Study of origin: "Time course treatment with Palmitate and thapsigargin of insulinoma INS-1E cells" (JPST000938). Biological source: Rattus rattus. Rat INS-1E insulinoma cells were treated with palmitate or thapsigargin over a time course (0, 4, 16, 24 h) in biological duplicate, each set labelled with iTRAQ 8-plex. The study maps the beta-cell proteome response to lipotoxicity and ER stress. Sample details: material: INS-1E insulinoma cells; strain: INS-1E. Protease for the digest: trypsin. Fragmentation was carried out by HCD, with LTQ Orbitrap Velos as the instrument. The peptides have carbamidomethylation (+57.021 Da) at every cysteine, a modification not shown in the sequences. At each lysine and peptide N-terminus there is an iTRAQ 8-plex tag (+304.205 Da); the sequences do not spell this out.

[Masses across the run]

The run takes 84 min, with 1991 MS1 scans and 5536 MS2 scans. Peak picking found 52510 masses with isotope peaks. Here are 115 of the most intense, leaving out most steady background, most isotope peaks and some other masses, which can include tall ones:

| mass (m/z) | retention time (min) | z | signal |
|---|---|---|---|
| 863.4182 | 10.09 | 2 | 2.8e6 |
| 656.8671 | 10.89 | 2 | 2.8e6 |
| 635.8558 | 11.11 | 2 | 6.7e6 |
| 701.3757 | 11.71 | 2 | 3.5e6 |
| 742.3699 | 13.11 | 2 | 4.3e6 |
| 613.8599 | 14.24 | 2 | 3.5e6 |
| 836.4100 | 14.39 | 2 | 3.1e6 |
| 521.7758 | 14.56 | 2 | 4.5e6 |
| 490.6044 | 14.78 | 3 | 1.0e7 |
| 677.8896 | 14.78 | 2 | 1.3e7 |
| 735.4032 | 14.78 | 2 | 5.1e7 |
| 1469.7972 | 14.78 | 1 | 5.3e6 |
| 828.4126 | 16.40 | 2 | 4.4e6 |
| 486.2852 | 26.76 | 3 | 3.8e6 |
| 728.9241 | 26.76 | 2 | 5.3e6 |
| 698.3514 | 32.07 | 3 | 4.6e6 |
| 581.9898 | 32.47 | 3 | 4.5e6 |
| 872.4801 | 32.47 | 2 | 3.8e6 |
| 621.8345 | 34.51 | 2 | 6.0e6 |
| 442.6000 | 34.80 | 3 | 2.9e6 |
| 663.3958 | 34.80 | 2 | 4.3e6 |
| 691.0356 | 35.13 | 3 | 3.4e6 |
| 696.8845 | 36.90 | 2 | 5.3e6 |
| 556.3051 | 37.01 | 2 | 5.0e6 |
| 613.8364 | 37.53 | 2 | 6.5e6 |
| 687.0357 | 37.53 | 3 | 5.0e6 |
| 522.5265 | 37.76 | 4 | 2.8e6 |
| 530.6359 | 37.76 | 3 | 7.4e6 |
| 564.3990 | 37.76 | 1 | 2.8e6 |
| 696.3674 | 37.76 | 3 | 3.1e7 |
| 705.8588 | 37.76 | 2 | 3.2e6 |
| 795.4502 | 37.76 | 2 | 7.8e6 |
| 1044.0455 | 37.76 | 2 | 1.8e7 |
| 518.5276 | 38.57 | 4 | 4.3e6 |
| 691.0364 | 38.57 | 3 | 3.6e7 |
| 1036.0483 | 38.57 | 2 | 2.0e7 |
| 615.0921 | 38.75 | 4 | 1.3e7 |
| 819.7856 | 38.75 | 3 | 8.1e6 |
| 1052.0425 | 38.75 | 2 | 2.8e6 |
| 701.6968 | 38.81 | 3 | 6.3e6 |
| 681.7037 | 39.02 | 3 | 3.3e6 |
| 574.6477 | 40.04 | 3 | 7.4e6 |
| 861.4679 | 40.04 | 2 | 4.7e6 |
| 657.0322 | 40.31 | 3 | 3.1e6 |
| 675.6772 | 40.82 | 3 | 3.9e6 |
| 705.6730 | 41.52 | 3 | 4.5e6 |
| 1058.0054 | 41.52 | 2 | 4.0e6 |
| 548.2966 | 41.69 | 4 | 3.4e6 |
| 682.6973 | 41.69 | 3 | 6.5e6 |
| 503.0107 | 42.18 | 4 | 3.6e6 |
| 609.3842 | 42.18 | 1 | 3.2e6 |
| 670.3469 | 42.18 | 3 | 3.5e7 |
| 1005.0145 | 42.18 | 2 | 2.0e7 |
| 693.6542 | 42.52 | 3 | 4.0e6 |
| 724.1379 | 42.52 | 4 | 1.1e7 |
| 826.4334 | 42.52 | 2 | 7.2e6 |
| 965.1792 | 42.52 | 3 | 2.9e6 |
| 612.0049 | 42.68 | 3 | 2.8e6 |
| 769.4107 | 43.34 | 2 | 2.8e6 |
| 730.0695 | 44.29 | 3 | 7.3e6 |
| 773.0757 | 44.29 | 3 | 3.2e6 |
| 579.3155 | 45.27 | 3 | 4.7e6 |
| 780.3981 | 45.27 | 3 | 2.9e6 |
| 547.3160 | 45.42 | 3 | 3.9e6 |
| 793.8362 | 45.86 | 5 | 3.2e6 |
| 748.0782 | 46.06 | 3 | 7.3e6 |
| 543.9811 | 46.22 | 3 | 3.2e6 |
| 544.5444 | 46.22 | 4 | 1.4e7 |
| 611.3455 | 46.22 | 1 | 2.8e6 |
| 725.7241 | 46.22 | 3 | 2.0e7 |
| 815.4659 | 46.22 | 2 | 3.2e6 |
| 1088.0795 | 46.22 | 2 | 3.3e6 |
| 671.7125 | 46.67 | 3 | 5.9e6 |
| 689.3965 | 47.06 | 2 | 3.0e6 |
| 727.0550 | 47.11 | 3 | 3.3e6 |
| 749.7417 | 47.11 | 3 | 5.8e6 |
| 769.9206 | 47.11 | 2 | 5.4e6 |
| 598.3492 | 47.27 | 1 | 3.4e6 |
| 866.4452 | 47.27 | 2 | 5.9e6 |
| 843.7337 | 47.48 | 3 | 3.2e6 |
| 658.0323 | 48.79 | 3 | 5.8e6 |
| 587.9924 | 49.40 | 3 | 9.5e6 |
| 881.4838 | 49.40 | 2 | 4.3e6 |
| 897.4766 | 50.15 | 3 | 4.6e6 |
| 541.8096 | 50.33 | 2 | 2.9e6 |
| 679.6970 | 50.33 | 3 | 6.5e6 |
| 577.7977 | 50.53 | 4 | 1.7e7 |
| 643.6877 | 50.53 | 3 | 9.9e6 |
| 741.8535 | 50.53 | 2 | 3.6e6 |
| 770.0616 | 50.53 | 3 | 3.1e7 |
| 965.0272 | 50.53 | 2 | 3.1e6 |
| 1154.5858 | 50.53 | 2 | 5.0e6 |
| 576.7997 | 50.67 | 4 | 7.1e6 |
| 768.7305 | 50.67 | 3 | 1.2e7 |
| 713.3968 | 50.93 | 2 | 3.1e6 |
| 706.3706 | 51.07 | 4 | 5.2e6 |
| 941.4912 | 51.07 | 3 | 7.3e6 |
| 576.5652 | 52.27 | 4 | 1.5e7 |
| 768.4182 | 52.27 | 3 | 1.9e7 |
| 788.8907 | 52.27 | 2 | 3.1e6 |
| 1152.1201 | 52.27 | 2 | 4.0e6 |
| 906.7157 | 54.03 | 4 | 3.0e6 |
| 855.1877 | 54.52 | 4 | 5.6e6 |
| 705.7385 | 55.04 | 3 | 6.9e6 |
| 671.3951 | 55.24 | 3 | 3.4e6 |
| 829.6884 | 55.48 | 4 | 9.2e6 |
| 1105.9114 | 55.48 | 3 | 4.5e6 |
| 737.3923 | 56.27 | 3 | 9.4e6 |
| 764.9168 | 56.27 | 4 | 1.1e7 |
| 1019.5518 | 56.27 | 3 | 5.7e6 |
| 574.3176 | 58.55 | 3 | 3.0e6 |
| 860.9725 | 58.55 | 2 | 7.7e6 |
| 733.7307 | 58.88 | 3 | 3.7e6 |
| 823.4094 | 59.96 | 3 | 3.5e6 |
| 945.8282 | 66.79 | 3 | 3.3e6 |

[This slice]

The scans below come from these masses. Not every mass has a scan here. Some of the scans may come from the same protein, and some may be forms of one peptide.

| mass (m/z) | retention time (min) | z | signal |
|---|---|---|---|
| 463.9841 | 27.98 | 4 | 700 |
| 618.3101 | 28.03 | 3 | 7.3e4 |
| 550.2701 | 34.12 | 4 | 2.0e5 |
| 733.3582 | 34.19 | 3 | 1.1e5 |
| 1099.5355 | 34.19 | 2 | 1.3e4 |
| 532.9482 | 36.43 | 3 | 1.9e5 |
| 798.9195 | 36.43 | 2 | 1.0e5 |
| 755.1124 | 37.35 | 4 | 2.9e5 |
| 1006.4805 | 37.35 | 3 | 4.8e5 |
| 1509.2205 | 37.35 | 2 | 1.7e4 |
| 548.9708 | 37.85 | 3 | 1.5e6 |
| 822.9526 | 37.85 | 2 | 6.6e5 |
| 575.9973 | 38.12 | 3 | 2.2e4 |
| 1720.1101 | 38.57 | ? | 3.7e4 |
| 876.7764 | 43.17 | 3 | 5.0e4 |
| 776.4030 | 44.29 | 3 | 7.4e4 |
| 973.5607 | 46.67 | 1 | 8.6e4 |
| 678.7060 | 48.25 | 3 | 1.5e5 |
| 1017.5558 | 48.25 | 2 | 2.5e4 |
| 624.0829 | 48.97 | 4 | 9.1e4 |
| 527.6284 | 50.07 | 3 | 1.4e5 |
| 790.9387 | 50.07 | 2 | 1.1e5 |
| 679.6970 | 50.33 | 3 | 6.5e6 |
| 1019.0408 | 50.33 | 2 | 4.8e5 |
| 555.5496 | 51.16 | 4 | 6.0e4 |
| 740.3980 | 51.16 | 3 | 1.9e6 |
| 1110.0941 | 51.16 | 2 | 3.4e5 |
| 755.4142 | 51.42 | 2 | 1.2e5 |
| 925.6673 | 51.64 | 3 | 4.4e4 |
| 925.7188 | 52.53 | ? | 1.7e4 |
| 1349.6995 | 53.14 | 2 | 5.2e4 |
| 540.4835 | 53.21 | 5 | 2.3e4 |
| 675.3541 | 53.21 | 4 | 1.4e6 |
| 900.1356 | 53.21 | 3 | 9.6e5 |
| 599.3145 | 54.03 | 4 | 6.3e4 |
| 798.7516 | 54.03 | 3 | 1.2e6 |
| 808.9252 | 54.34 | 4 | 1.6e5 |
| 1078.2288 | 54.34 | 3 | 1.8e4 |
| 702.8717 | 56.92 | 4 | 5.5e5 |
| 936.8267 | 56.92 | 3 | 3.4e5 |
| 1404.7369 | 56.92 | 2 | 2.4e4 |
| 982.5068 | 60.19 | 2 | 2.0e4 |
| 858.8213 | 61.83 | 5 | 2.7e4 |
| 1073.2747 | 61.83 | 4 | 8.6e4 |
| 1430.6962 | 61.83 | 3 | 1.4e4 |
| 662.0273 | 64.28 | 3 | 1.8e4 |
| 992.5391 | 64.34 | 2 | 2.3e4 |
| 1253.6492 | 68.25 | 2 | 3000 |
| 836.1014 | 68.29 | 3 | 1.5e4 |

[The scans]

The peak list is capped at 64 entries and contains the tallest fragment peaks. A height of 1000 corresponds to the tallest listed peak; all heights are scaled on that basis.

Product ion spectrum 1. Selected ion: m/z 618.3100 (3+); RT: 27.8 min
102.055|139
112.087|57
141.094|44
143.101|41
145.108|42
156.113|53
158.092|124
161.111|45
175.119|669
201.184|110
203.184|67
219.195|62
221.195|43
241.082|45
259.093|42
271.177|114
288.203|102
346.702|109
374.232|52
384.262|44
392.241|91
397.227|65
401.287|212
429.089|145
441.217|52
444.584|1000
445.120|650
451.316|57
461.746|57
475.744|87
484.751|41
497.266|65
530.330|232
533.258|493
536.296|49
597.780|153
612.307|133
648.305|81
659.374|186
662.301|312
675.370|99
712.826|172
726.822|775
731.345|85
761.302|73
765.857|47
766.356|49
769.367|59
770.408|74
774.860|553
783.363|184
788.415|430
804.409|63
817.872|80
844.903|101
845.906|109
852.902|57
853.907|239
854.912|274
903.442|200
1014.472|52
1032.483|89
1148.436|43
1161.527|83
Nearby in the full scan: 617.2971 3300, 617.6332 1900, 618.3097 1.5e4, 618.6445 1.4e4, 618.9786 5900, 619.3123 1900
Peptide call: SSGREEDEEELLR - 0.99
Ion assignments: 726.822 b10++, 175.119 y1+, 533.258 b7++, 788.415 y6+, 662.301 b9++, 530.330 y4+, 401.287 y3+, 903.442 y7+, 659.374 y5+, 783.363 b11++, 597.780 b8++, 102.055 Imm-E, 612.307 precursor-H2O+++, 158.092 y1-NH3+, 271.177 y2-NH3+, 346.702 b4++, 288.203 y2+, 675.370 b4-NH3+, 392.241 b1+, 1032.483 y8+, 475.744 b6++, 731.345 y12++, 1161.527 y9+, 770.408 y6-H2O+, 804.409 b5-NH3+, 112.087 Imm-R-NH3, 1014.472 y8-H2O+, 536.296 b3+, 241.082 EE-H2O internal, 384.262 y3-NH3+, 259.093 EE internal

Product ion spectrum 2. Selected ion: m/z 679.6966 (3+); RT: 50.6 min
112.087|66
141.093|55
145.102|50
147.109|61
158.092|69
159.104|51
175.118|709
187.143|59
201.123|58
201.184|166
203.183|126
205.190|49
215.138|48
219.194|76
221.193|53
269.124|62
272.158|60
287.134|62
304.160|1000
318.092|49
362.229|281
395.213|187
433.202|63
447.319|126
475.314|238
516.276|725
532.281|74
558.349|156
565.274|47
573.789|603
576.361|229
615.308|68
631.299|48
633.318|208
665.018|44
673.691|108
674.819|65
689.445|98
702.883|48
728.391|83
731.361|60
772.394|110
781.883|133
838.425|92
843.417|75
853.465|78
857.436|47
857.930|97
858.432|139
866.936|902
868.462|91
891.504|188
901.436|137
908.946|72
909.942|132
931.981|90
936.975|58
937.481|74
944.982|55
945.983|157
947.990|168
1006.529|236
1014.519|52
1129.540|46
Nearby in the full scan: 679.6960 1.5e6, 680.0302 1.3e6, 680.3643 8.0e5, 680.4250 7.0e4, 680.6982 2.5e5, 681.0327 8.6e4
Peptide call: GLTLSDDLERTVEER - 0.99
Ion assignments: 304.160 y2+, 516.276 y8++, 175.118 y1+, 573.789 y9++, 362.229 b1+, 475.314 b2+, 1006.529 b7+, 576.361 b3+, 633.318 y5+, 891.504 b6+, 395.213 y6++, 558.349 b3-H2O+, 901.436 y7-NH3+, 781.883 y13++, 447.319 a2+, 772.394 y6-NH3+, 673.691 precursor-H2O+++, 689.445 b4+, 838.425 y14++, 931.981 b14++, 158.092 y1-NH3+, 615.308 y5-H2O+, 112.087 Imm-R-NH3, 674.819 y11++, 433.202 y3+, 287.134 y2-NH3+, 731.361 y12++, 187.143 LT-CO internal, 201.123 LS internal, 1014.519 y8-NH3+, 318.092 SDD internal, 215.138 LT internal, 702.883 b10++, 631.299 y10++, 565.274 y9-NH3++, 1129.540 y9-NH3+

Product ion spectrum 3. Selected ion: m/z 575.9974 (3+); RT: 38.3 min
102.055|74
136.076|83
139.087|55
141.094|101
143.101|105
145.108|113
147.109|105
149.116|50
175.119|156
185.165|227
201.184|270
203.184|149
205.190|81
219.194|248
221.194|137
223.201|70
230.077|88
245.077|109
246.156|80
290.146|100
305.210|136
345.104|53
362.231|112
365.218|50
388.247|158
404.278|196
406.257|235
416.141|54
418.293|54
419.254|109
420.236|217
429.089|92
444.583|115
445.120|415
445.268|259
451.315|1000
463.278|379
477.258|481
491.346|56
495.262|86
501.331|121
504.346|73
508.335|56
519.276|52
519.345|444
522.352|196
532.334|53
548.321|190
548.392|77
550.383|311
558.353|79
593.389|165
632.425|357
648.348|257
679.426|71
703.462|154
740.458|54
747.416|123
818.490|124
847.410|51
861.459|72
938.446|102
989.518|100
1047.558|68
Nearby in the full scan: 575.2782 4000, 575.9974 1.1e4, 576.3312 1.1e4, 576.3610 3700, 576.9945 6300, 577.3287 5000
Peptide call: TILADNDEVK - 0.99
Ion assignments: 451.315 y1+, 519.345 b2+, 632.425 b3+, 550.383 y2+, 406.257 b1+, 703.462 b4+, 305.210 tag ion, 818.490 b5+, 501.331 b2-H2O+, 102.055 Imm-E, 679.426 y3+, 1047.558 b7+, 491.346 a2+, 416.141 ADND internal, 345.104 DND internal

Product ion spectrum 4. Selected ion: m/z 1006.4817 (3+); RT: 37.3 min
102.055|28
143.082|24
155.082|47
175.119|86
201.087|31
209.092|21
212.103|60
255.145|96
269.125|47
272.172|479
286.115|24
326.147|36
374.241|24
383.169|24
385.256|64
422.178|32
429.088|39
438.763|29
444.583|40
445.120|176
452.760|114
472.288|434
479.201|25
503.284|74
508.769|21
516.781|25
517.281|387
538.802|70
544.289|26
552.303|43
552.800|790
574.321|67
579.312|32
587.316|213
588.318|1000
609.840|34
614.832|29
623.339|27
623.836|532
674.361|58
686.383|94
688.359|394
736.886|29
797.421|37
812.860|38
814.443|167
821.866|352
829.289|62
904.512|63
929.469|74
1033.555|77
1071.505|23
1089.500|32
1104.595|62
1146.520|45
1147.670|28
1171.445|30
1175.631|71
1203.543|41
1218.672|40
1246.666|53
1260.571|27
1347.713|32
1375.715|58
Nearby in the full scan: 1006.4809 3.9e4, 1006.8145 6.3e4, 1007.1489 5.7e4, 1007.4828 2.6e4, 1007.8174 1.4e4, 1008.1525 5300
Peptide call: SRNLEEAAAEPGGGGGGGGCDQVDSIPR - 0.99
Ion assignments: 588.318 b8++, 552.800 b7++, 623.836 b9++, 272.172 y2+, 472.288 y4+, 688.359 b10++, 517.281 b6++, 821.866 y18++, 587.316 y5+, 814.443 y7+, 452.760 b5++, 255.145 y2-NH3+, 686.383 y6+, 175.119 y1+, 1033.555 b6+, 929.469 y8+, 1175.631 b8+, 385.256 y3+, 904.512 b5+, 1104.595 b7+, 212.103 PGG internal, 1375.715 b10+, 1246.666 b9+, 155.082 PG internal, 269.125 PGGG internal, 1146.520 y10+, 1203.543 y11+, 1218.672 a9+, 812.860 y18-H2O++, 797.421 y7-NH3+, 326.147 PGGGG internal, 1347.713 a10+, 1089.500 y9+, 579.312 b8-H2O++, 201.087 EA internal, 614.832 b9-H2O++, 736.886 b11++, 102.055 Imm-E, 1260.571 y12+, 544.289 b7-NH3++, 383.169 PGGGGG internal, 143.082 AA internal, 508.769 b6-NH3++

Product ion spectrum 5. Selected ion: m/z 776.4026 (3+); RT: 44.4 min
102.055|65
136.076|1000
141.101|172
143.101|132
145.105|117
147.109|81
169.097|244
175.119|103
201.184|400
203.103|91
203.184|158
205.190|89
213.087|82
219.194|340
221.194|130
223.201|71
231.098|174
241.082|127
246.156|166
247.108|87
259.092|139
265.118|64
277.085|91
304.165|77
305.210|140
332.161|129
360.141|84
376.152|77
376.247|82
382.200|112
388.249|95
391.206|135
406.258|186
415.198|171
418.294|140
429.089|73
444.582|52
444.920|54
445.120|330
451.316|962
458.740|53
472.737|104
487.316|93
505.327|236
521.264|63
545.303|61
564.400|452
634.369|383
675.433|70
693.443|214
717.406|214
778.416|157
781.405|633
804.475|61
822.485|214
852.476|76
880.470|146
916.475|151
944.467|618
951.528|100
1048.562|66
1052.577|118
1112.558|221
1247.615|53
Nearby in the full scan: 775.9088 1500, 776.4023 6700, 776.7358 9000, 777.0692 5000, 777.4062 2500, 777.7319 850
Peptide call: TVEM[Oxidation]YPAYTEEELK - 0.99
Ion assignments: 136.076 Imm-Y, 451.316 y1+, 781.405 b4+, 944.467 b5+, 564.400 y2+, 634.369 b3+, 169.097 PA internal, 505.327 b2+, 1112.558 b7+, 693.443 y3+, 717.406 b4-CH4SO+, 822.485 y4+, 406.258 b1+, 231.098 TE internal, 141.101 PA-CO internal, 916.475 a5+, 880.470 b5-CH4SO+, 305.210 tag ion, 259.092 EE internal, 332.161 YPA internal, 241.082 EE-H2O internal, 1052.577 y6+, 951.528 y5+, 487.316 b2-H2O+, 277.085 EM[Oxidation] internal, 203.103 TE-CO internal, 247.108 YT-H2O internal, 360.141 TEE internal, 213.087 TE-H2O internal, 376.152 VEM[Oxidation] internal, 675.433 y3-H2O+, 1048.562 b7-CH4SO+, 102.055 Imm-E, 265.118 YT internal, 804.475 y4-H2O+

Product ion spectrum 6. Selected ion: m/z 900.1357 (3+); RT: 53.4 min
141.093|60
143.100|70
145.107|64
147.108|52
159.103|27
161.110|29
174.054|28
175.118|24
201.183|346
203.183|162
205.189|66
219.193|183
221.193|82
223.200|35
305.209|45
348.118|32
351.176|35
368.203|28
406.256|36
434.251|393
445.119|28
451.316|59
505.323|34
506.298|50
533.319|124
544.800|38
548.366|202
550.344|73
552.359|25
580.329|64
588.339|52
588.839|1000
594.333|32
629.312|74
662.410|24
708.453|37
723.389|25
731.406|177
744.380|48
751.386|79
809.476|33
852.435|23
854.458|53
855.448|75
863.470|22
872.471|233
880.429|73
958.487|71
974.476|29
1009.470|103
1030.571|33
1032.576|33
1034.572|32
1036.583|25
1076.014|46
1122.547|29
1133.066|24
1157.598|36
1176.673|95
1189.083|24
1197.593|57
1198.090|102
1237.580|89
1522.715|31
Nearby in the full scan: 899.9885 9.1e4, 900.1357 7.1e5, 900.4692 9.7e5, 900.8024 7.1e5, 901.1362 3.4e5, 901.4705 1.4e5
Peptide call: EVW[Dioxidation]EELDGLDPNRFNPK - 0.90
Ion assignments: 588.839 y7++, 434.251 b1+, 548.366 y2+, 731.406 y10++, 533.319 b2+, 1009.470 b5+, 1176.673 y7+, 1237.580 b7+, 751.386 b3+, 629.312 PNRFN internal, 880.429 b4+, 580.329 y7-NH3++, 451.316 y1+, 1076.014 b15++, 305.209 tag ion, 406.256 a1+, 505.323 a2+, 809.476 y4+, 348.118 W[Dioxidation]E internal, 1522.715 b10+, 1122.547 b6+, 368.203 PNR internal, 723.389 a3+, 662.410 y3+, 1133.066 y16++, 852.435 a4+

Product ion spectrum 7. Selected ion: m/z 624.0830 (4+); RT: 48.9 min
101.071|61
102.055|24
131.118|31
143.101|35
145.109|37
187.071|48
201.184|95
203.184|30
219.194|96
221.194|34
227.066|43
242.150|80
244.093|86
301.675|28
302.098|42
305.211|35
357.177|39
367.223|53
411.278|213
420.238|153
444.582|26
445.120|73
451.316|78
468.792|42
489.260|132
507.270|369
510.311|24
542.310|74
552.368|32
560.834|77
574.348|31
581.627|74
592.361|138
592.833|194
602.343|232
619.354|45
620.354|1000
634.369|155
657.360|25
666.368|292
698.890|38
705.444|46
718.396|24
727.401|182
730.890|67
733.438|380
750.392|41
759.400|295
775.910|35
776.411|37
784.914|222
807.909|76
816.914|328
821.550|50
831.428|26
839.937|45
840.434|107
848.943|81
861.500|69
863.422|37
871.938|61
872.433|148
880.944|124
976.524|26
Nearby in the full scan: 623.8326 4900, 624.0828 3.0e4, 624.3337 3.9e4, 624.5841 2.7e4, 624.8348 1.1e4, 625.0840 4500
Peptide call: DSLLQDGEFTM[Oxidation]DLRTK - 0.99
Ion assignments: 620.354 b3+, 733.438 b4+, 507.270 b2+, 816.914 y11++, 759.400 y10++, 666.368 y8++, 602.343 b3-H2O+, 784.914 y11-CH4SO++, 411.278 y4++, 592.833 y7++, 727.401 y10-CH4SO++, 634.369 y8-CH4SO++, 420.238 b1+, 872.433 y12-NH3++, 592.361 a3+, 489.260 b2-H2O+, 880.944 y12++, 244.093 QD internal, 848.943 y12-CH4SO++, 242.150 LQ internal, 451.316 y1+, 560.834 y7-CH4SO++, 807.909 y11-H2O++, 542.310 y6++, 861.500 b5+, 730.890 y9++, 871.938 y12-H2O++, 101.071 Imm-Q, 821.550 y4+, 187.071 GE internal, 705.444 a4+, 468.792 y5++, 302.098 DGE internal, 750.392 y10-H2O++, 357.177 LQD internal, 698.890 y9-CH4SO++, 305.211 tag ion, 552.368 y2+, 444.582 y8+++, 976.524 b6+, 657.360 y8-H2O++, 102.055 Imm-E, 510.311 y6-CH4SO++

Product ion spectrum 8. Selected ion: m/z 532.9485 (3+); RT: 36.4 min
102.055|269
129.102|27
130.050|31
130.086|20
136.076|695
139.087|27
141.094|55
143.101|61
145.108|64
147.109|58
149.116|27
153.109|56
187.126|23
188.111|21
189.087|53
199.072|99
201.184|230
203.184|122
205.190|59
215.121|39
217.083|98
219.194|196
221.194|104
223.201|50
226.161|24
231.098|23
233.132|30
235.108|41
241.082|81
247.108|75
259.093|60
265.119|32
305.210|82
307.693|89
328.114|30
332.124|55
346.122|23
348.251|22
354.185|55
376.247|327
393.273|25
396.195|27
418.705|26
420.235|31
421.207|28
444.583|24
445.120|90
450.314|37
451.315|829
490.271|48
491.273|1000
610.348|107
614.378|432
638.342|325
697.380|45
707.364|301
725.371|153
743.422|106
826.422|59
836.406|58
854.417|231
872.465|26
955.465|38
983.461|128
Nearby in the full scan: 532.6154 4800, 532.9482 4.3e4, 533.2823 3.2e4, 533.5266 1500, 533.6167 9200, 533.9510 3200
Peptide call: ADFSEEYK - 0.99
Ion assignments: 491.273 b2+, 451.315 y1+, 136.076 Imm-Y, 614.378 y2+, 376.247 b1+, 638.342 b3+, 707.364 b4-H2O+, 102.055 Imm-E, 854.417 b5+, 725.371 b4+, 983.461 b6+, 610.348 a3+, 743.422 y3+, 199.072 SE-H2O internal, 217.083 SE internal, 307.693 y2++, 305.210 tag ion, 241.082 EE-H2O internal, 259.093 EE internal, 826.422 a5+, 836.406 b5-H2O+, 189.087 SE-CO internal, 697.380 a4+, 235.108 FS internal, 955.465 a6+, 328.114 SEE-H2O internal, 872.465 y4+, 226.161 y1++, 346.122 SEE internal, 231.098 EE-CO internal, 348.251 a1+

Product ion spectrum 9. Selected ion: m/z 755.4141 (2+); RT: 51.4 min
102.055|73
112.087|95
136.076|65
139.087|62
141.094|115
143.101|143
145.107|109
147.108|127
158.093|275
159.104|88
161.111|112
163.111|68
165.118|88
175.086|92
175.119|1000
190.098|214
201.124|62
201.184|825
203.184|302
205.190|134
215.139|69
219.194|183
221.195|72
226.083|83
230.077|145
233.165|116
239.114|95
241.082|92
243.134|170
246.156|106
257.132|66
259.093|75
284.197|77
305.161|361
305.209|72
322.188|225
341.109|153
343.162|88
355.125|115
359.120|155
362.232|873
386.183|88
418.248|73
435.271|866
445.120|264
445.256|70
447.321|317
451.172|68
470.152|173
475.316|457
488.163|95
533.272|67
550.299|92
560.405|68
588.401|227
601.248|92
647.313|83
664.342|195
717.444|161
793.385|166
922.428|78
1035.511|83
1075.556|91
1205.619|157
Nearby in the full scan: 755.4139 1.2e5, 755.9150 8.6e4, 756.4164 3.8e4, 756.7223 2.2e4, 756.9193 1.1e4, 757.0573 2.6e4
Peptide call: GLLEENDIFR - 0.99
Ion assignments: 175.119 y1+, 362.232 b1+, 435.271 y3+, 475.316 b2+, 305.161 y2-NH3+, 447.321 a2+, 158.093 y1-NH3+, 588.401 b3+, 322.188 y2+, 664.342 y5+, 243.134 LE internal, 793.385 y6+, 717.444 b4+, 359.120 END internal, 341.109 END-H2O internal, 230.077 ND internal, 488.163 EEND internal, 112.087 Imm-R-NH3, 550.299 y4+, 241.082 EE-H2O internal, 1075.556 b7+, 343.162 NDI internal, 1035.511 y8+, 647.313 y5-NH3+, 922.428 y7+, 259.093 EE internal, 418.248 y3-NH3+, 102.055 Imm-E, 305.209 tag ion, 215.139 LE-CO internal, 560.405 a3+, 533.272 y4-NH3+

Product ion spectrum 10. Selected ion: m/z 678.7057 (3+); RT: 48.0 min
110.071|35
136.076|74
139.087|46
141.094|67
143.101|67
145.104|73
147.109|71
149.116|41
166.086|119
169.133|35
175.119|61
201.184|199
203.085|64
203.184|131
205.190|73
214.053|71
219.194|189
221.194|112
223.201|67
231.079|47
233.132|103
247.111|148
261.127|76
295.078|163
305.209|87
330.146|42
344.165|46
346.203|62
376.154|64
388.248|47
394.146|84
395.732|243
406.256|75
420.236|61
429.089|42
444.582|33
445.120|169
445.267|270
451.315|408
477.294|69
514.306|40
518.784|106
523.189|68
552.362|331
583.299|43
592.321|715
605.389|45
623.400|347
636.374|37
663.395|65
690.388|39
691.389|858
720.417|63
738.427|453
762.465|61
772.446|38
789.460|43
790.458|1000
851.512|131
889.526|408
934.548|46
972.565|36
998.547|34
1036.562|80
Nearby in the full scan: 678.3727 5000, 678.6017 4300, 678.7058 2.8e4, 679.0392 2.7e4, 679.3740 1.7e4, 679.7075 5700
Peptide call: TADVVVM[Oxidation]M[Oxidation]LDATK - 0.99
Ion assignments: 790.458 b5+, 691.389 b4+, 592.321 b3+, 738.427 y4+, 451.315 y1+, 889.526 b6+, 623.400 y3+, 552.362 y2+, 295.078 M[Oxidation]M[Oxidation] internal, 247.111 VM[Oxidation] internal, 851.512 y5+, 233.132 M[Oxidation]L-CO internal, 305.209 tag ion, 394.146 VM[Oxidation]M[Oxidation] internal, 1036.562 b7+, 261.127 M[Oxidation]L internal, 406.256 b1+, 477.294 b2+, 523.189 M[Oxidation]M[Oxidation]LD internal, 663.395 a4+, 376.154 M[Oxidation]LD internal, 720.417 y4-H2O+, 762.465 a5+, 934.548 y6-CH4SO+, 605.389 y3-H2O+, 772.446 b5-H2O+, 972.565 b7-CH4SO+, 998.547 y6+

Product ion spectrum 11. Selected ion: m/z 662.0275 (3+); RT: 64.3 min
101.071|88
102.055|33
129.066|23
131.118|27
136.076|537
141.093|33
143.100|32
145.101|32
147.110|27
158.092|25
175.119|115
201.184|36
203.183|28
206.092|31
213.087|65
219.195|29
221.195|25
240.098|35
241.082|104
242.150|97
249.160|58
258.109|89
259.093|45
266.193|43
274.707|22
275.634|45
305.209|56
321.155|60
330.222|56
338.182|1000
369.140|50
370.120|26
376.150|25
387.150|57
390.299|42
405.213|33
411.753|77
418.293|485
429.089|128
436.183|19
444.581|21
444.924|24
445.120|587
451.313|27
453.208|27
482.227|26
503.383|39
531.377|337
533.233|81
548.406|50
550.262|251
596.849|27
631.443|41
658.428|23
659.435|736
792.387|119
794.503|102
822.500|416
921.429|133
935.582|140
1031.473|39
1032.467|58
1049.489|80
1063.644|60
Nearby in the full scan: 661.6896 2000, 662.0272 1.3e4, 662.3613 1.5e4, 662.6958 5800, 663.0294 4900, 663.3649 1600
Peptide call: LLQYIQEEIPDYR - 0.99
Ion assignments: 338.182 y2+, 659.435 b3+, 136.076 Imm-Y, 418.293 b1+, 822.500 b4+, 531.377 b2+, 550.262 y4+, 935.582 b5+, 921.429 y7+, 792.387 y6+, 175.119 y1+, 241.082 EE-H2O internal, 794.503 a4+, 242.150 LQ internal, 258.109 QE internal, 101.071 Imm-Q, 533.233 y4-NH3+, 1049.489 y8+, 213.087 PD internal, 321.155 y2-NH3+, 1063.644 b6+, 1032.467 y8-NH3+, 387.150 QEE internal, 305.209 tag ion, 369.140 QEE-H2O internal, 259.093 EE internal, 275.634 y4++, 390.299 a1+, 631.443 a3+, 503.383 a2+, 1031.473 y8-H2O+, 240.098 QE-H2O internal, 102.055 Imm-E, 405.213 LQY internal, 453.208 y3+, 376.150 PDY internal, 158.092 y1-NH3+, 436.183 y3-NH3+

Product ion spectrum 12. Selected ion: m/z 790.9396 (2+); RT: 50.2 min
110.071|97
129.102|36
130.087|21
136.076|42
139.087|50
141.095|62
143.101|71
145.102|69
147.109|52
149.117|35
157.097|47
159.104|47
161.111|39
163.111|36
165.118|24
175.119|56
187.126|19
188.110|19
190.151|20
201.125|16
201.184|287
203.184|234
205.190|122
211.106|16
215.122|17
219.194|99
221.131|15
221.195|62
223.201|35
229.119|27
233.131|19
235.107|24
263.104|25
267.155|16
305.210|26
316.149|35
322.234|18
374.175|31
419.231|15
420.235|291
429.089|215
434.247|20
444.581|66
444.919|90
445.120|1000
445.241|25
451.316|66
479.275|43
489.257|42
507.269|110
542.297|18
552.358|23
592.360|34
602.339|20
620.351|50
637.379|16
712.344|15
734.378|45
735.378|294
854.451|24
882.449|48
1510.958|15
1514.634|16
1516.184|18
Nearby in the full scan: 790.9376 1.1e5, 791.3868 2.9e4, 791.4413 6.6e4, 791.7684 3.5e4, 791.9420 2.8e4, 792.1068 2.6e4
Peptide call: DSLDFFTK - 0.99
Ion assignments: 735.378 b4+, 420.235 b1+, 507.269 b2+, 451.316 y1+, 620.351 b3+, 882.449 b5+, 479.275 a2+, 489.257 b2-H2O+, 316.149 SLD internal, 592.360 a3+, 305.210 tag ion, 854.451 a5+, 552.358 y2+, 602.339 b3-H2O+

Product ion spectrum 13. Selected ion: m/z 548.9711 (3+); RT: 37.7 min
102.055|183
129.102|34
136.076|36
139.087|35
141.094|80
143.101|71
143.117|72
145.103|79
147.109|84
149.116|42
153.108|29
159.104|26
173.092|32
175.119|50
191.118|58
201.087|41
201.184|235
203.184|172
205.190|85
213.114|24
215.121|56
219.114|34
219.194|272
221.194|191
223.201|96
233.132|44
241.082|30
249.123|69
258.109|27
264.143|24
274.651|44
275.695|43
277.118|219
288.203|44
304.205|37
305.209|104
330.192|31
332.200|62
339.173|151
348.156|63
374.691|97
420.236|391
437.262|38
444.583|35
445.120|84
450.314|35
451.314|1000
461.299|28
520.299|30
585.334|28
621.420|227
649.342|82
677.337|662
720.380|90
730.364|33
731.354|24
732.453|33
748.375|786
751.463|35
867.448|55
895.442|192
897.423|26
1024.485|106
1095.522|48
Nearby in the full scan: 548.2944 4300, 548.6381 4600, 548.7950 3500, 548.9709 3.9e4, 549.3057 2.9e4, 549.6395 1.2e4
Peptide call: DQEAFEAVK - 0.99
Ion assignments: 451.314 y1+, 748.375 b4+, 677.337 b3+, 420.236 b1+, 621.420 y3+, 277.118 FE internal, 895.442 b5+, 102.055 Imm-E, 1024.485 b6+, 305.209 tag ion, 720.380 a4+, 649.342 a3+, 249.123 FE-CO internal, 348.156 EAF internal, 191.118 AF-CO internal, 867.448 a5+, 1095.522 b7+, 275.695 y2++, 201.087 EA internal, 219.114 AF internal, 730.364 b4-H2O+, 732.453 y4-H2O+, 173.092 EA-CO internal, 520.299 a2+, 258.109 QE internal, 731.354 b4-NH3+

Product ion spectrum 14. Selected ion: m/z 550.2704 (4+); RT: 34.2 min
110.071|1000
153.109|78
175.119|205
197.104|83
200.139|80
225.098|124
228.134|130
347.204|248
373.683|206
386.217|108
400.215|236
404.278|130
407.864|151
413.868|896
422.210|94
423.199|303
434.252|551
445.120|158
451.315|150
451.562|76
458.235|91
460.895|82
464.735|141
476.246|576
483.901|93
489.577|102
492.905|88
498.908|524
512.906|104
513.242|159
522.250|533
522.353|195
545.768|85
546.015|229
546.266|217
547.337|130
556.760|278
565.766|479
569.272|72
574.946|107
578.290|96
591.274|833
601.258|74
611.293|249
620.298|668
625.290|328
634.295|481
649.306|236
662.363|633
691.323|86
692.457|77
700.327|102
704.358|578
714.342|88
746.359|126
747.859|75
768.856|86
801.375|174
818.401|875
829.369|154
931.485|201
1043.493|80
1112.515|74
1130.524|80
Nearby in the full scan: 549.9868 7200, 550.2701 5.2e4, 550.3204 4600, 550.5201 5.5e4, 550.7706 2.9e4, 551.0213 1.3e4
Peptide call: ELDHEDSHLNLDETAR - 0.99
Ion assignments: 110.071 Imm-H, 818.401 y7+, 591.274 y5+, 662.363 b3+, 704.358 y6+, 476.246 y4+, 434.252 b1+, 522.250 b6++, 498.908 b10+++, 634.295 b8++, 565.766 b7++, 625.290 b8-H2O++, 423.199 b8+++, 556.760 b7-H2O++, 347.204 y3+, 400.215 b4++, 546.015 precursor-NH3++++, 546.266 precursor-NH3++++ iso1, 175.119 y1+, 931.485 y8+, 801.375 y7-NH3+, 513.242 b6-H2O++, 464.735 b5++, 228.134 LN internal, 547.337 b2+, 225.098 SH internal, 574.946 b12+++, 512.906 y13+++, 700.327 y12++, 578.290 y10++, 458.235 y4-H2O+, 768.856 y13++, 691.323 y12-H2O++, 545.768 precursor-H2O++++, 197.104 SH-CO internal, 460.895 b9+++, 1130.524 b7+, 1043.493 b6+, 200.139 LN-CO internal, 747.859 b10++, 1112.515 b7-H2O+

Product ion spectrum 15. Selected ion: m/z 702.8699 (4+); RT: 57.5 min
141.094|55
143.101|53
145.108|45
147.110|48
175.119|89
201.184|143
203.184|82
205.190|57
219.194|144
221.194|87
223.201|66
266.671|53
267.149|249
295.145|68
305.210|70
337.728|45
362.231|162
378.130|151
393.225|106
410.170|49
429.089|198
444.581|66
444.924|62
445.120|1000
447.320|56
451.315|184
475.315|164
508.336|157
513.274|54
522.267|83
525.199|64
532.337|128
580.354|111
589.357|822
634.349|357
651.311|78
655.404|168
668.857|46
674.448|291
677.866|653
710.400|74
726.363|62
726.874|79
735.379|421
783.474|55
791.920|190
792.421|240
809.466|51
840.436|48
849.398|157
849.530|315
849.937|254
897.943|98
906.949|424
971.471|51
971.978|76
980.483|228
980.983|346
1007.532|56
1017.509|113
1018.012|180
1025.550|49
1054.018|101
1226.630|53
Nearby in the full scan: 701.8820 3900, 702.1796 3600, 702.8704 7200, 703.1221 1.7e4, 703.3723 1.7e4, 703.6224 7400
Peptide call: GIGGIFFDDLDSPSKEEAFR - 0.99
Ion assignments: 589.357 b4+, 677.866 y9++, 906.949 y13++, 735.379 y10++, 634.349 y8++, 980.983 y14++ iso1, 267.149 FF-CO internal, 792.421 y11++ iso1, 980.483 y14++, 791.920 y11++, 475.315 b2+, 362.231 b1+, 378.130 FDD internal, 532.337 b3+, 393.225 y3+, 1054.018 y15++, 897.943 y13-H2O++, 175.119 y1+, 522.267 y4+, 726.874 y10-NH3++, 651.311 y5+, 971.978 y14-NH3++, 305.210 tag ion, 295.145 FF internal, 525.199 FFDD internal, 447.320 a2+, 1226.630 b9+, 971.471 y14-H2O++, 410.170 FFD internal, 840.436 y12-H2O++, 668.857 y9-H2O++

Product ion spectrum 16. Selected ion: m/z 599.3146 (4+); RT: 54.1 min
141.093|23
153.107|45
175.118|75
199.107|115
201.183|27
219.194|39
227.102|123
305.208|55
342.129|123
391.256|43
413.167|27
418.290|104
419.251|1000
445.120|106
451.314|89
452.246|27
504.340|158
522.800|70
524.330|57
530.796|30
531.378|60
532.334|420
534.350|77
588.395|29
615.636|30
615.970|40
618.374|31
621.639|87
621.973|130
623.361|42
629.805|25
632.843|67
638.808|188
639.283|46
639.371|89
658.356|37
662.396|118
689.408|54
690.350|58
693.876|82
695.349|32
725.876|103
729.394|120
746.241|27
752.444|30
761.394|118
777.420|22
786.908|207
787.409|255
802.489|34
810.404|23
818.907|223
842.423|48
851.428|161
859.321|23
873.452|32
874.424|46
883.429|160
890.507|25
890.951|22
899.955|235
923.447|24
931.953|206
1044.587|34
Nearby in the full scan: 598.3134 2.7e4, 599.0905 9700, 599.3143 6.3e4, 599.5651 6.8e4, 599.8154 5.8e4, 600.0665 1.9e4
Peptide call: NIPEDAADM[Oxidation]ARLDFNLIR - 0.99
Ion assignments: 419.251 b1+, 532.334 b2+, 787.409 y14-CH4SO++ iso1, 899.955 y16-CH4SO++, 818.907 y14++, 786.908 y14-CH4SO++, 931.953 y16++, 851.428 y15-CH4SO++, 883.429 y15++, 504.340 a2+, 621.973 y16+++ iso1, 342.129 PED internal, 227.102 PE internal, 729.394 y13-CH4SO++, 761.394 y13++, 662.396 y5+, 199.107 PE-CO internal, 725.876 y12++, 621.639 y16+++, 693.876 y12-CH4SO++, 175.118 y1+, 632.843 y10++, 690.350 y11++, 305.208 tag ion, 874.424 y15-H2O++, 391.256 a1+, 658.356 y11-CH4SO++, 873.452 b5+, 413.167 PEDA internal, 890.507 y7+, 923.447 y16-NH3++, 777.420 y6+

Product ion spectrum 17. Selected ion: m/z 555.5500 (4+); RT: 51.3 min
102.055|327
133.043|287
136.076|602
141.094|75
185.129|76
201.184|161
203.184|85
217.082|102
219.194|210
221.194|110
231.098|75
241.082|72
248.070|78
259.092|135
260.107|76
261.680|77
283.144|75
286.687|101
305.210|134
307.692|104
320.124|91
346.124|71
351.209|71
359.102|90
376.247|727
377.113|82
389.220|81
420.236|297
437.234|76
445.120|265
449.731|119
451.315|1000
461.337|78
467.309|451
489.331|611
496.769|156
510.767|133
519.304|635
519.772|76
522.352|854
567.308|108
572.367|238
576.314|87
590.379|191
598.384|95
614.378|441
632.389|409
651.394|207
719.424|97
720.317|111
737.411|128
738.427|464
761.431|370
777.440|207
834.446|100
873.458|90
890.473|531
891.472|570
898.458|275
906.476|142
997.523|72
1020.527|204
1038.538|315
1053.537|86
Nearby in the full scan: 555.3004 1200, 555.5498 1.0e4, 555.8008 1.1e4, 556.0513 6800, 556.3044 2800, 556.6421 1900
Peptide call: ALTEDGFLAVCSEAK - 0.99
Ion assignments: 451.315 y1+, 522.352 y2+, 376.247 b1+, 489.331 b2+, 891.472 b6+, 738.427 y4+, 102.055 Imm-E, 1038.538 b7+, 133.043 Imm-C(cam), 898.458 y5+, 572.367 b3-H2O+, 651.394 y3+, 1020.527 b7-H2O+, 590.379 b3+, 305.210 tag ion, 449.731 y5++, 217.082 SE internal, 834.446 b5+, 719.424 b4+, 320.124 DGF internal, 873.458 b6-H2O+, 359.102 CSE-H2O internal, 377.113 CSE internal, 389.220 GFLA internal, 461.337 a2+, 248.070 CS internal, 261.680 y2++, 185.129 LA internal, 260.107 VC internal, 231.098 TE internal, 997.523 y6+, 346.124 TED internal

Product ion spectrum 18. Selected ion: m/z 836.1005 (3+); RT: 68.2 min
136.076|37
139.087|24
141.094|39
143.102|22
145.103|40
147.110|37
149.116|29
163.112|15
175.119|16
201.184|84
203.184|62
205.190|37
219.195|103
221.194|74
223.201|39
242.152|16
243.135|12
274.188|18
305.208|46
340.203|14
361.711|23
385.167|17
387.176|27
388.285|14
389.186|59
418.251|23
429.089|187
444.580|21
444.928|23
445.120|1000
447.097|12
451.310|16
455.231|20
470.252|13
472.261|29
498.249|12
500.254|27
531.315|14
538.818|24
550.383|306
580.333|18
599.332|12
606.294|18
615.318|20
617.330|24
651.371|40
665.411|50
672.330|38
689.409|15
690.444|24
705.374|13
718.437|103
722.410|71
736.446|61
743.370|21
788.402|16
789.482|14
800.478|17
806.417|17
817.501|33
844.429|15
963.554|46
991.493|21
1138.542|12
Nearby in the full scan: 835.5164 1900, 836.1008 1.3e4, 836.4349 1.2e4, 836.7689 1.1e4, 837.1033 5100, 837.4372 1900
Peptide call: AGFAALQLEYFFTAGPDEVR - 0.90
Ion assignments: 722.410 b5+, 963.554 b7+, 305.208 tag ion, 651.371 b4+, 672.330 y6+, 136.076 Imm-Y, 817.501 b6-H2O+, 500.254 y4-H2O+, 743.370 y7+, 991.493 y9+, 615.318 y5+, 580.333 b3+, 274.188 y2+, 175.119 y1+, 844.429 y8+, 1138.542 y10+

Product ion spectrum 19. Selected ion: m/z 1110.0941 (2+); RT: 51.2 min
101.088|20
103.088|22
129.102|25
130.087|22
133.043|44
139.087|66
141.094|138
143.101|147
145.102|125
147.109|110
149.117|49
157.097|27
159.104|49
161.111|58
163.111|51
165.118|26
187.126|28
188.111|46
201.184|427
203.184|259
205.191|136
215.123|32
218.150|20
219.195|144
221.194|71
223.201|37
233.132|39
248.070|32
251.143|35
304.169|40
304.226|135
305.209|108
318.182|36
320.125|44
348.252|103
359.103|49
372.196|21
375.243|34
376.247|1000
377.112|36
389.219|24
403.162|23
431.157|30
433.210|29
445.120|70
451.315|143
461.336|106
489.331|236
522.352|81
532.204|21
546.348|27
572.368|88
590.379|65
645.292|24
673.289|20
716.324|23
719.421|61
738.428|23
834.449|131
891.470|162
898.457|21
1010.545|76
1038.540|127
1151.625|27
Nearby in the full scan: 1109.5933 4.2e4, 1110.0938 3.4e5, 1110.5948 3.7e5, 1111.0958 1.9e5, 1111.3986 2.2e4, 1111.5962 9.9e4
The same neutral mass as scan 17, in a different charge state and at about the same time. The peaks in common include scan 17's b4+, b5+, b6+, b7+, y1+, y2+, y4+ and y5+.
Peptide call: ALTEDGFLAVCSEAK - 0.99
Ion assignments: 376.247 b1+, 489.331 b2+, 891.470 b6+, 451.315 y1+, 834.449 b5+, 1038.540 b7+, 305.209 tag ion, 461.336 a2+, 348.252 a1+, 572.368 b3-H2O+, 522.352 y2+, 1010.545 a7+, 590.379 b3+, 719.421 b4+, 359.103 CSE-H2O internal, 133.043 Imm-C(cam), 320.125 DGF internal, 377.112 CSE internal, 318.182 GFL internal, 248.070 CS internal, 433.210 DGFL internal, 1151.625 b8+, 389.219 GFLA internal, 738.428 y4+, 898.457 y5+

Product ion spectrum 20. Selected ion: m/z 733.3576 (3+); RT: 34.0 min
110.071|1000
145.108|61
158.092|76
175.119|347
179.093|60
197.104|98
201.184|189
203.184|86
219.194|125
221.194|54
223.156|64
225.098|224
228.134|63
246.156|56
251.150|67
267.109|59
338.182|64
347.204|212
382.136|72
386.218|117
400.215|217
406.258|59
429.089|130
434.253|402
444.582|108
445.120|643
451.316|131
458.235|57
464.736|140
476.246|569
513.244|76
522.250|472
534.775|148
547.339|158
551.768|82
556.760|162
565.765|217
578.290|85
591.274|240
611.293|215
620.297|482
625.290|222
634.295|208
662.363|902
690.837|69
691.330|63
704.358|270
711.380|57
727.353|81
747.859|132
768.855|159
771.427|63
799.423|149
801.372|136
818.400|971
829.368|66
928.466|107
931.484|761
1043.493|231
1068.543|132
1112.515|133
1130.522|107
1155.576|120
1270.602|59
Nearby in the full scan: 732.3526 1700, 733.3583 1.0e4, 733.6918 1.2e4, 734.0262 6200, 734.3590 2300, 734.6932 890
The same neutral mass as scan 14, in a different charge state and at about the same time. Shared peaks include scan 14's y3+, y4+, y5+, y6+, y7+, y8+, y10++ and y13++.
Peptide call: ELDHEDSHLNLDETAR - 0.99
Ion assignments: 110.071 Imm-H, 818.400 y7+, 662.363 b3+, 931.484 y8+, 476.246 y4+, 522.250 b6++, 434.253 b1+, 175.119 y1+, 704.358 y6+, 591.274 y5+, 1043.493 b6+, 225.098 SH internal, 625.290 b8-H2O++, 565.765 b7++, 400.215 b4++, 347.204 y3+, 634.295 b8++, 556.760 b7-H2O++, 768.855 y13++, 547.339 b2+, 799.423 b4+, 534.775 y9++, 464.736 b5++, 801.372 y7-NH3+, 1112.515 b7-H2O+, 747.859 b10++, 1068.543 y9+, 1155.576 y10+, 1130.522 b7+, 928.466 b5+, 197.104 SH-CO internal, 578.290 y10++, 727.353 precursor-H2O+++, 158.092 y1-NH3+, 513.244 b6-H2O++, 382.136 DHE internal, 690.837 b9++, 251.150 HL internal, 338.182 SHL internal, 223.156 HL-CO internal, 228.134 LN internal, 691.330 b9++ iso1, 771.427 a4+, 406.258 a1+, 1270.602 y11+, 267.109 HE internal, 458.235 y4-H2O+, 246.156 y2+

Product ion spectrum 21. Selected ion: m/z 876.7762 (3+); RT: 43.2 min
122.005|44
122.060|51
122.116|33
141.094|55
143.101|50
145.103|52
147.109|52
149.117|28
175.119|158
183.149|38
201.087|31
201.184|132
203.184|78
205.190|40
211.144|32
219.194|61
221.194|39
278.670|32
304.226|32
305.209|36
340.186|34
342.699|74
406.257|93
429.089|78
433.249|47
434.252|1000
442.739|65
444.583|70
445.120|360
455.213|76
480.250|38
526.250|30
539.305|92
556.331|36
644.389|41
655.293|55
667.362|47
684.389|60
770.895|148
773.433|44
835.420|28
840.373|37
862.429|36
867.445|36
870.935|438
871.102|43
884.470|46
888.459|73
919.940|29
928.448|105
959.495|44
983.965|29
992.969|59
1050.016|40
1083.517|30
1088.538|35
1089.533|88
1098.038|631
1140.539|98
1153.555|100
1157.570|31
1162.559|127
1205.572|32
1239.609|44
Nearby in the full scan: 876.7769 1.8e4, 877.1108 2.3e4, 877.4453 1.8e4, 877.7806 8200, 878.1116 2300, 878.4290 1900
Peptide call: EPLEDAEANVVGSEAEQPQRR - 0.99
Ion assignments: 434.252 b1+, 1098.038 y20++, 870.935 y16++, 175.119 y1+, 770.895 y14++, 928.448 y17++, 1140.539 y10-NH3+, 406.257 a1+, 539.305 y4-NH3+, 1089.533 y20-NH3++, 455.213 PLED internal, 342.699 y5++, 888.459 b5+, 442.739 y7++, 684.389 y5+, 992.969 y18++, 655.293 PLEDAE internal, 667.362 y5-NH3+, 884.470 y7+, 959.495 b6+, 1239.609 y11-NH3+, 773.433 b4+, 871.102 precursor-NH3+++, 644.389 b3+, 183.149 PL-CO internal, 305.209 tag ion, 862.429 y16-NH3++, 867.445 y7-NH3+, 556.331 y4+, 1088.538 b7+, 340.186 PLE internal, 278.670 y4++, 211.144 PL internal, 1157.570 y10+, 201.087 AE internal, 526.250 PLEDA internal, 1083.517 y9-NH3+, 983.965 y18-H2O++, 919.940 y17-NH3++, 835.420 y15++

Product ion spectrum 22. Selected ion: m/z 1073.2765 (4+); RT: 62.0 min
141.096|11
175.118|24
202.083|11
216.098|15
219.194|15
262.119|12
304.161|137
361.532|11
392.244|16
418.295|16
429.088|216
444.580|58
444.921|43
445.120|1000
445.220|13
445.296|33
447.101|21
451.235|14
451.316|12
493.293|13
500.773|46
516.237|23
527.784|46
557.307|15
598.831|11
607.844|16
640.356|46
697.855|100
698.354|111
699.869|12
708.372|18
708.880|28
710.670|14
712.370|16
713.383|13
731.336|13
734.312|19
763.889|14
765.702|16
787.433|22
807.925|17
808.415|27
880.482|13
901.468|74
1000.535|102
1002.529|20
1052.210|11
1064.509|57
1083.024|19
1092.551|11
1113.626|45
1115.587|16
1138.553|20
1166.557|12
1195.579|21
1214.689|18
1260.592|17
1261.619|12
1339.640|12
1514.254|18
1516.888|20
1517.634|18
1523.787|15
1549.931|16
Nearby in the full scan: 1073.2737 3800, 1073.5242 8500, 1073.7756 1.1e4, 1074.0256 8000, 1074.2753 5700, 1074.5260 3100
Peptide call: STFFNVLTNSQASAENFPFCTIDPNESRVPVPDER - 0.90
Ion assignments: 304.161 y2+, 698.354 y12++ iso1, 1000.535 b6+, 697.855 y12++, 901.468 b5+, 1064.509 y18++, 527.784 y9++, 640.356 b3+, 1113.626 b7+, 175.118 y1+, 516.237 y4+, 787.433 b4+, 734.312 PFCTID internal, 1214.689 b8+, 392.244 b1+, 712.370 y6+, 493.293 b2+, 713.383 y6+ iso1, 1166.557 y10-NH3+

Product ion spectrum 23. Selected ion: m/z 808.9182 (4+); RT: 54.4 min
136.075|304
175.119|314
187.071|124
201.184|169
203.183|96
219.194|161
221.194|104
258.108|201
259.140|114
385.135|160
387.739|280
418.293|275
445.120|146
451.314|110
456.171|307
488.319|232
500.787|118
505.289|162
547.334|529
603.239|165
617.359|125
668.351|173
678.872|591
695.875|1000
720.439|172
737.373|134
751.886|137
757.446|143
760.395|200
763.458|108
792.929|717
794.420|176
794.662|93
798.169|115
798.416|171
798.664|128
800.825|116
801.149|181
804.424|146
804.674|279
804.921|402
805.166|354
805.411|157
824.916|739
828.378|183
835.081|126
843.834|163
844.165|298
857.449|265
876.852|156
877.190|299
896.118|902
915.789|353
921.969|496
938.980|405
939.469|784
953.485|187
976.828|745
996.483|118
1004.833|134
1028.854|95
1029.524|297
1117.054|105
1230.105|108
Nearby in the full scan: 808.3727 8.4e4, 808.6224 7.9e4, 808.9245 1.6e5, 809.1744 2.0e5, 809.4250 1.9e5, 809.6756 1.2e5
Peptide call: LEARPELQDLDEEFRENNIEIVTR - 0.95
Ion assignments: 695.875 y11++, 896.118 y22+++, 939.469 y15++ iso1, 824.916 y13++, 792.929 b11++, 678.872 b9++, 547.334 b2+, 921.969 b13++, 938.980 y15++, 804.921 precursor-H2O++++ iso2, 805.166 precursor-H2O++++ iso3, 915.789 b20+++, 175.119 y1+, 387.739 b4++, 804.674 precursor-H2O++++ iso1, 418.293 b1+, 857.449 b12++, 488.319 y4+, 760.395 y12++, 953.485 b21+++, 804.424 precursor-H2O++++, 757.446 b4-NH3+, 751.886 y12-NH3++, 835.081 b18+++, 617.359 y5+, 500.787 b6++, 996.483 y16++, 259.140 y2-NH3+, 1230.105 y20++, 1117.054 y18++

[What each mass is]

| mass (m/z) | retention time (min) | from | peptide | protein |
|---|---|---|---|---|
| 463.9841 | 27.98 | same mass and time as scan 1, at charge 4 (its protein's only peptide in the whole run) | SSGREEDEEELLR | Ablim1 (rests on one peptide) |
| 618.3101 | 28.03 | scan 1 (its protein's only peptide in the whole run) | SSGREEDEEELLR | Ablim1 (rests on one peptide) |
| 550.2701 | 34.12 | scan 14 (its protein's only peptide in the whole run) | ELDHEDSHLNLDETAR | Brd9 (rests on one peptide) |
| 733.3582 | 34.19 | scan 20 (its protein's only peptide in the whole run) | ELDHEDSHLNLDETAR | Brd9 (rests on one peptide) |
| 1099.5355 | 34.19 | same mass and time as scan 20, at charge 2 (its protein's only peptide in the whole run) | ELDHEDSHLNLDETAR | Brd9 (rests on one peptide) |
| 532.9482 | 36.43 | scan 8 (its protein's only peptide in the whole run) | ADFSEEYK | Cnp (rests on one peptide) |
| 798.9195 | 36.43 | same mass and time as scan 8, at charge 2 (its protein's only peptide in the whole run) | ADFSEEYK | Cnp (rests on one peptide) |
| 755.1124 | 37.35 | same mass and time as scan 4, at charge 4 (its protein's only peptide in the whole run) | SRNLEEAAAEPGGGGGGGGCDQVDSIPR | Lemd3 (rests on one peptide) |
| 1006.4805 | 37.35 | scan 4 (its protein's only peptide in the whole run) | SRNLEEAAAEPGGGGGGGGCDQVDSIPR | Lemd3 (rests on one peptide) |
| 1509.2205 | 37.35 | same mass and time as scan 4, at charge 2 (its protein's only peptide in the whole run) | SRNLEEAAAEPGGGGGGGGCDQVDSIPR | Lemd3 (rests on one peptide) |
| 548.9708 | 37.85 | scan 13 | DQEAFEAVK | Smc2 |
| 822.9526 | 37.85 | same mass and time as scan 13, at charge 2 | DQEAFEAVK | Smc2 |
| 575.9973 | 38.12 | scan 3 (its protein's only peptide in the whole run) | TILADNDEVK | Jade2 (rests on one peptide) |
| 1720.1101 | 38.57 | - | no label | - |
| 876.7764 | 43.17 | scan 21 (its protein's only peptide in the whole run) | EPLEDAEANVVGSEAEQPQRR | Ppp1r9a (rests on one peptide) |
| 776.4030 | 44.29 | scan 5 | TVEM[Oxidation]YPAYTEEELK | Nucb1 |
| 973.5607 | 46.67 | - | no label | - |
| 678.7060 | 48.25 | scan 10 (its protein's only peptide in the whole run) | TADVVVM[Oxidation]M[Oxidation]LDATK | Drg2 (rests on one peptide) |
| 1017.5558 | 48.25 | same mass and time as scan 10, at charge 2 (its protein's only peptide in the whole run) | TADVVVM[Oxidation]M[Oxidation]LDATK | Drg2 (rests on one peptide) |
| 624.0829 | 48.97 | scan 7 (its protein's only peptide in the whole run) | DSLLQDGEFTM[Oxidation]DLRTK | Pfn1 (rests on one peptide) |
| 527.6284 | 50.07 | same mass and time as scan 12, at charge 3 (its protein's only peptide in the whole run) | DSLDFFTK | Gnl3 (rests on one peptide) |
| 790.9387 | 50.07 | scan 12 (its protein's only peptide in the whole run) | DSLDFFTK | Gnl3 (rests on one peptide) |
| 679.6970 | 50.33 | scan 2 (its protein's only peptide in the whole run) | GLTLSDDLERTVEER | Eif5 (rests on one peptide) |
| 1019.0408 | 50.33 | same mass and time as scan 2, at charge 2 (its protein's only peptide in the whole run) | GLTLSDDLERTVEER | Eif5 (rests on one peptide) |
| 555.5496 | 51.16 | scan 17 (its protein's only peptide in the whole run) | ALTEDGFLAVCSEAK | Asns (rests on one peptide) |
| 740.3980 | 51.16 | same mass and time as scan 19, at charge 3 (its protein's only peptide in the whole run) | ALTEDGFLAVCSEAK | Asns (rests on one peptide) |
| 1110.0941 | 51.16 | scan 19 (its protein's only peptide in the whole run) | ALTEDGFLAVCSEAK | Asns (rests on one peptide) |
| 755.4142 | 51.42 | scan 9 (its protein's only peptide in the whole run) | GLLEENDIFR | Fbxo11 (rests on one peptide) |
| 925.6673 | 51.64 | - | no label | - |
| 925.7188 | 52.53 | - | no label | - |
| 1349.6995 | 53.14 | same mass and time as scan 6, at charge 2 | EVW[Dioxidation]EELDGLDPNRFNPK | Nucb1 |
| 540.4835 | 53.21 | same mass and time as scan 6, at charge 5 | EVW[Dioxidation]EELDGLDPNRFNPK | Nucb1 |
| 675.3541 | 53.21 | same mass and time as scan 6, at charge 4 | EVW[Dioxidation]EELDGLDPNRFNPK | Nucb1 |
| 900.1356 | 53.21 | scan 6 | EVW[Dioxidation]EELDGLDPNRFNPK | Nucb1 |
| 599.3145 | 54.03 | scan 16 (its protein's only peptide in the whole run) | NIPEDAADM[Oxidation]ARLDFNLIR | Atic (rests on one peptide) |
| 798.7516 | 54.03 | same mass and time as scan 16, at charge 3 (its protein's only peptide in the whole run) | NIPEDAADM[Oxidation]ARLDFNLIR | Atic (rests on one peptide) |
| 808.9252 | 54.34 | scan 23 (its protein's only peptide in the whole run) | LEARPELQDLDEEFRENNIEIVTR | Washc5 (rests on one peptide) |
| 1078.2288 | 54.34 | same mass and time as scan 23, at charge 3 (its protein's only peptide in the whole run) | LEARPELQDLDEEFRENNIEIVTR | Washc5 (rests on one peptide) |
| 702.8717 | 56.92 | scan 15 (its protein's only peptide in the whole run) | GIGGIFFDDLDSPSKEEAFR | Cpox (rests on one peptide) |
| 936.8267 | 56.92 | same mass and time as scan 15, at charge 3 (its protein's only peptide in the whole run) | GIGGIFFDDLDSPSKEEAFR | Cpox (rests on one peptide) |
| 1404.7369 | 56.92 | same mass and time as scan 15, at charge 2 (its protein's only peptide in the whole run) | GIGGIFFDDLDSPSKEEAFR | Cpox (rests on one peptide) |
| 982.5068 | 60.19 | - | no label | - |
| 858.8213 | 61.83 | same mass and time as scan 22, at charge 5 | STFFNVLTNSQASAENFPFCTIDPNESRVPVPDER | Ola1 |
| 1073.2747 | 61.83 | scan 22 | STFFNVLTNSQASAENFPFCTIDPNESRVPVPDER | Ola1 |
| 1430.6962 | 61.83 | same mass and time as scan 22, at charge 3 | STFFNVLTNSQASAENFPFCTIDPNESRVPVPDER | Ola1 |
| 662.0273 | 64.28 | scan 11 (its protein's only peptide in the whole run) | LLQYIQEEIPDYR | Prpsap2 (rests on one peptide) |
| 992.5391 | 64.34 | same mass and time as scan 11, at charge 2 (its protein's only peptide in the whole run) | LLQYIQEEIPDYR | Prpsap2 (rests on one peptide) |
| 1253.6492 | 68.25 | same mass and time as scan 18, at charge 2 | AGFAALQLEYFFTAGPDEVR | Ola1 |
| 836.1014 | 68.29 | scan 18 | AGFAALQLEYFFTAGPDEVR | Ola1 |

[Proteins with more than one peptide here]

- Scans 5 and 6: 2 peptides of Nucleobindin-1 (Nucb1, Q63083, Rattus norvegicus). These scans cover residues 229-245 and 334-347 of its 459 residues.
- Scans 18 and 22: 2 peptides of Obg-like ATPase 1 (Ola1, A0JPJ7, Rattus norvegicus). These scans cover residues 36-70 and 298-317 of its 396 residues.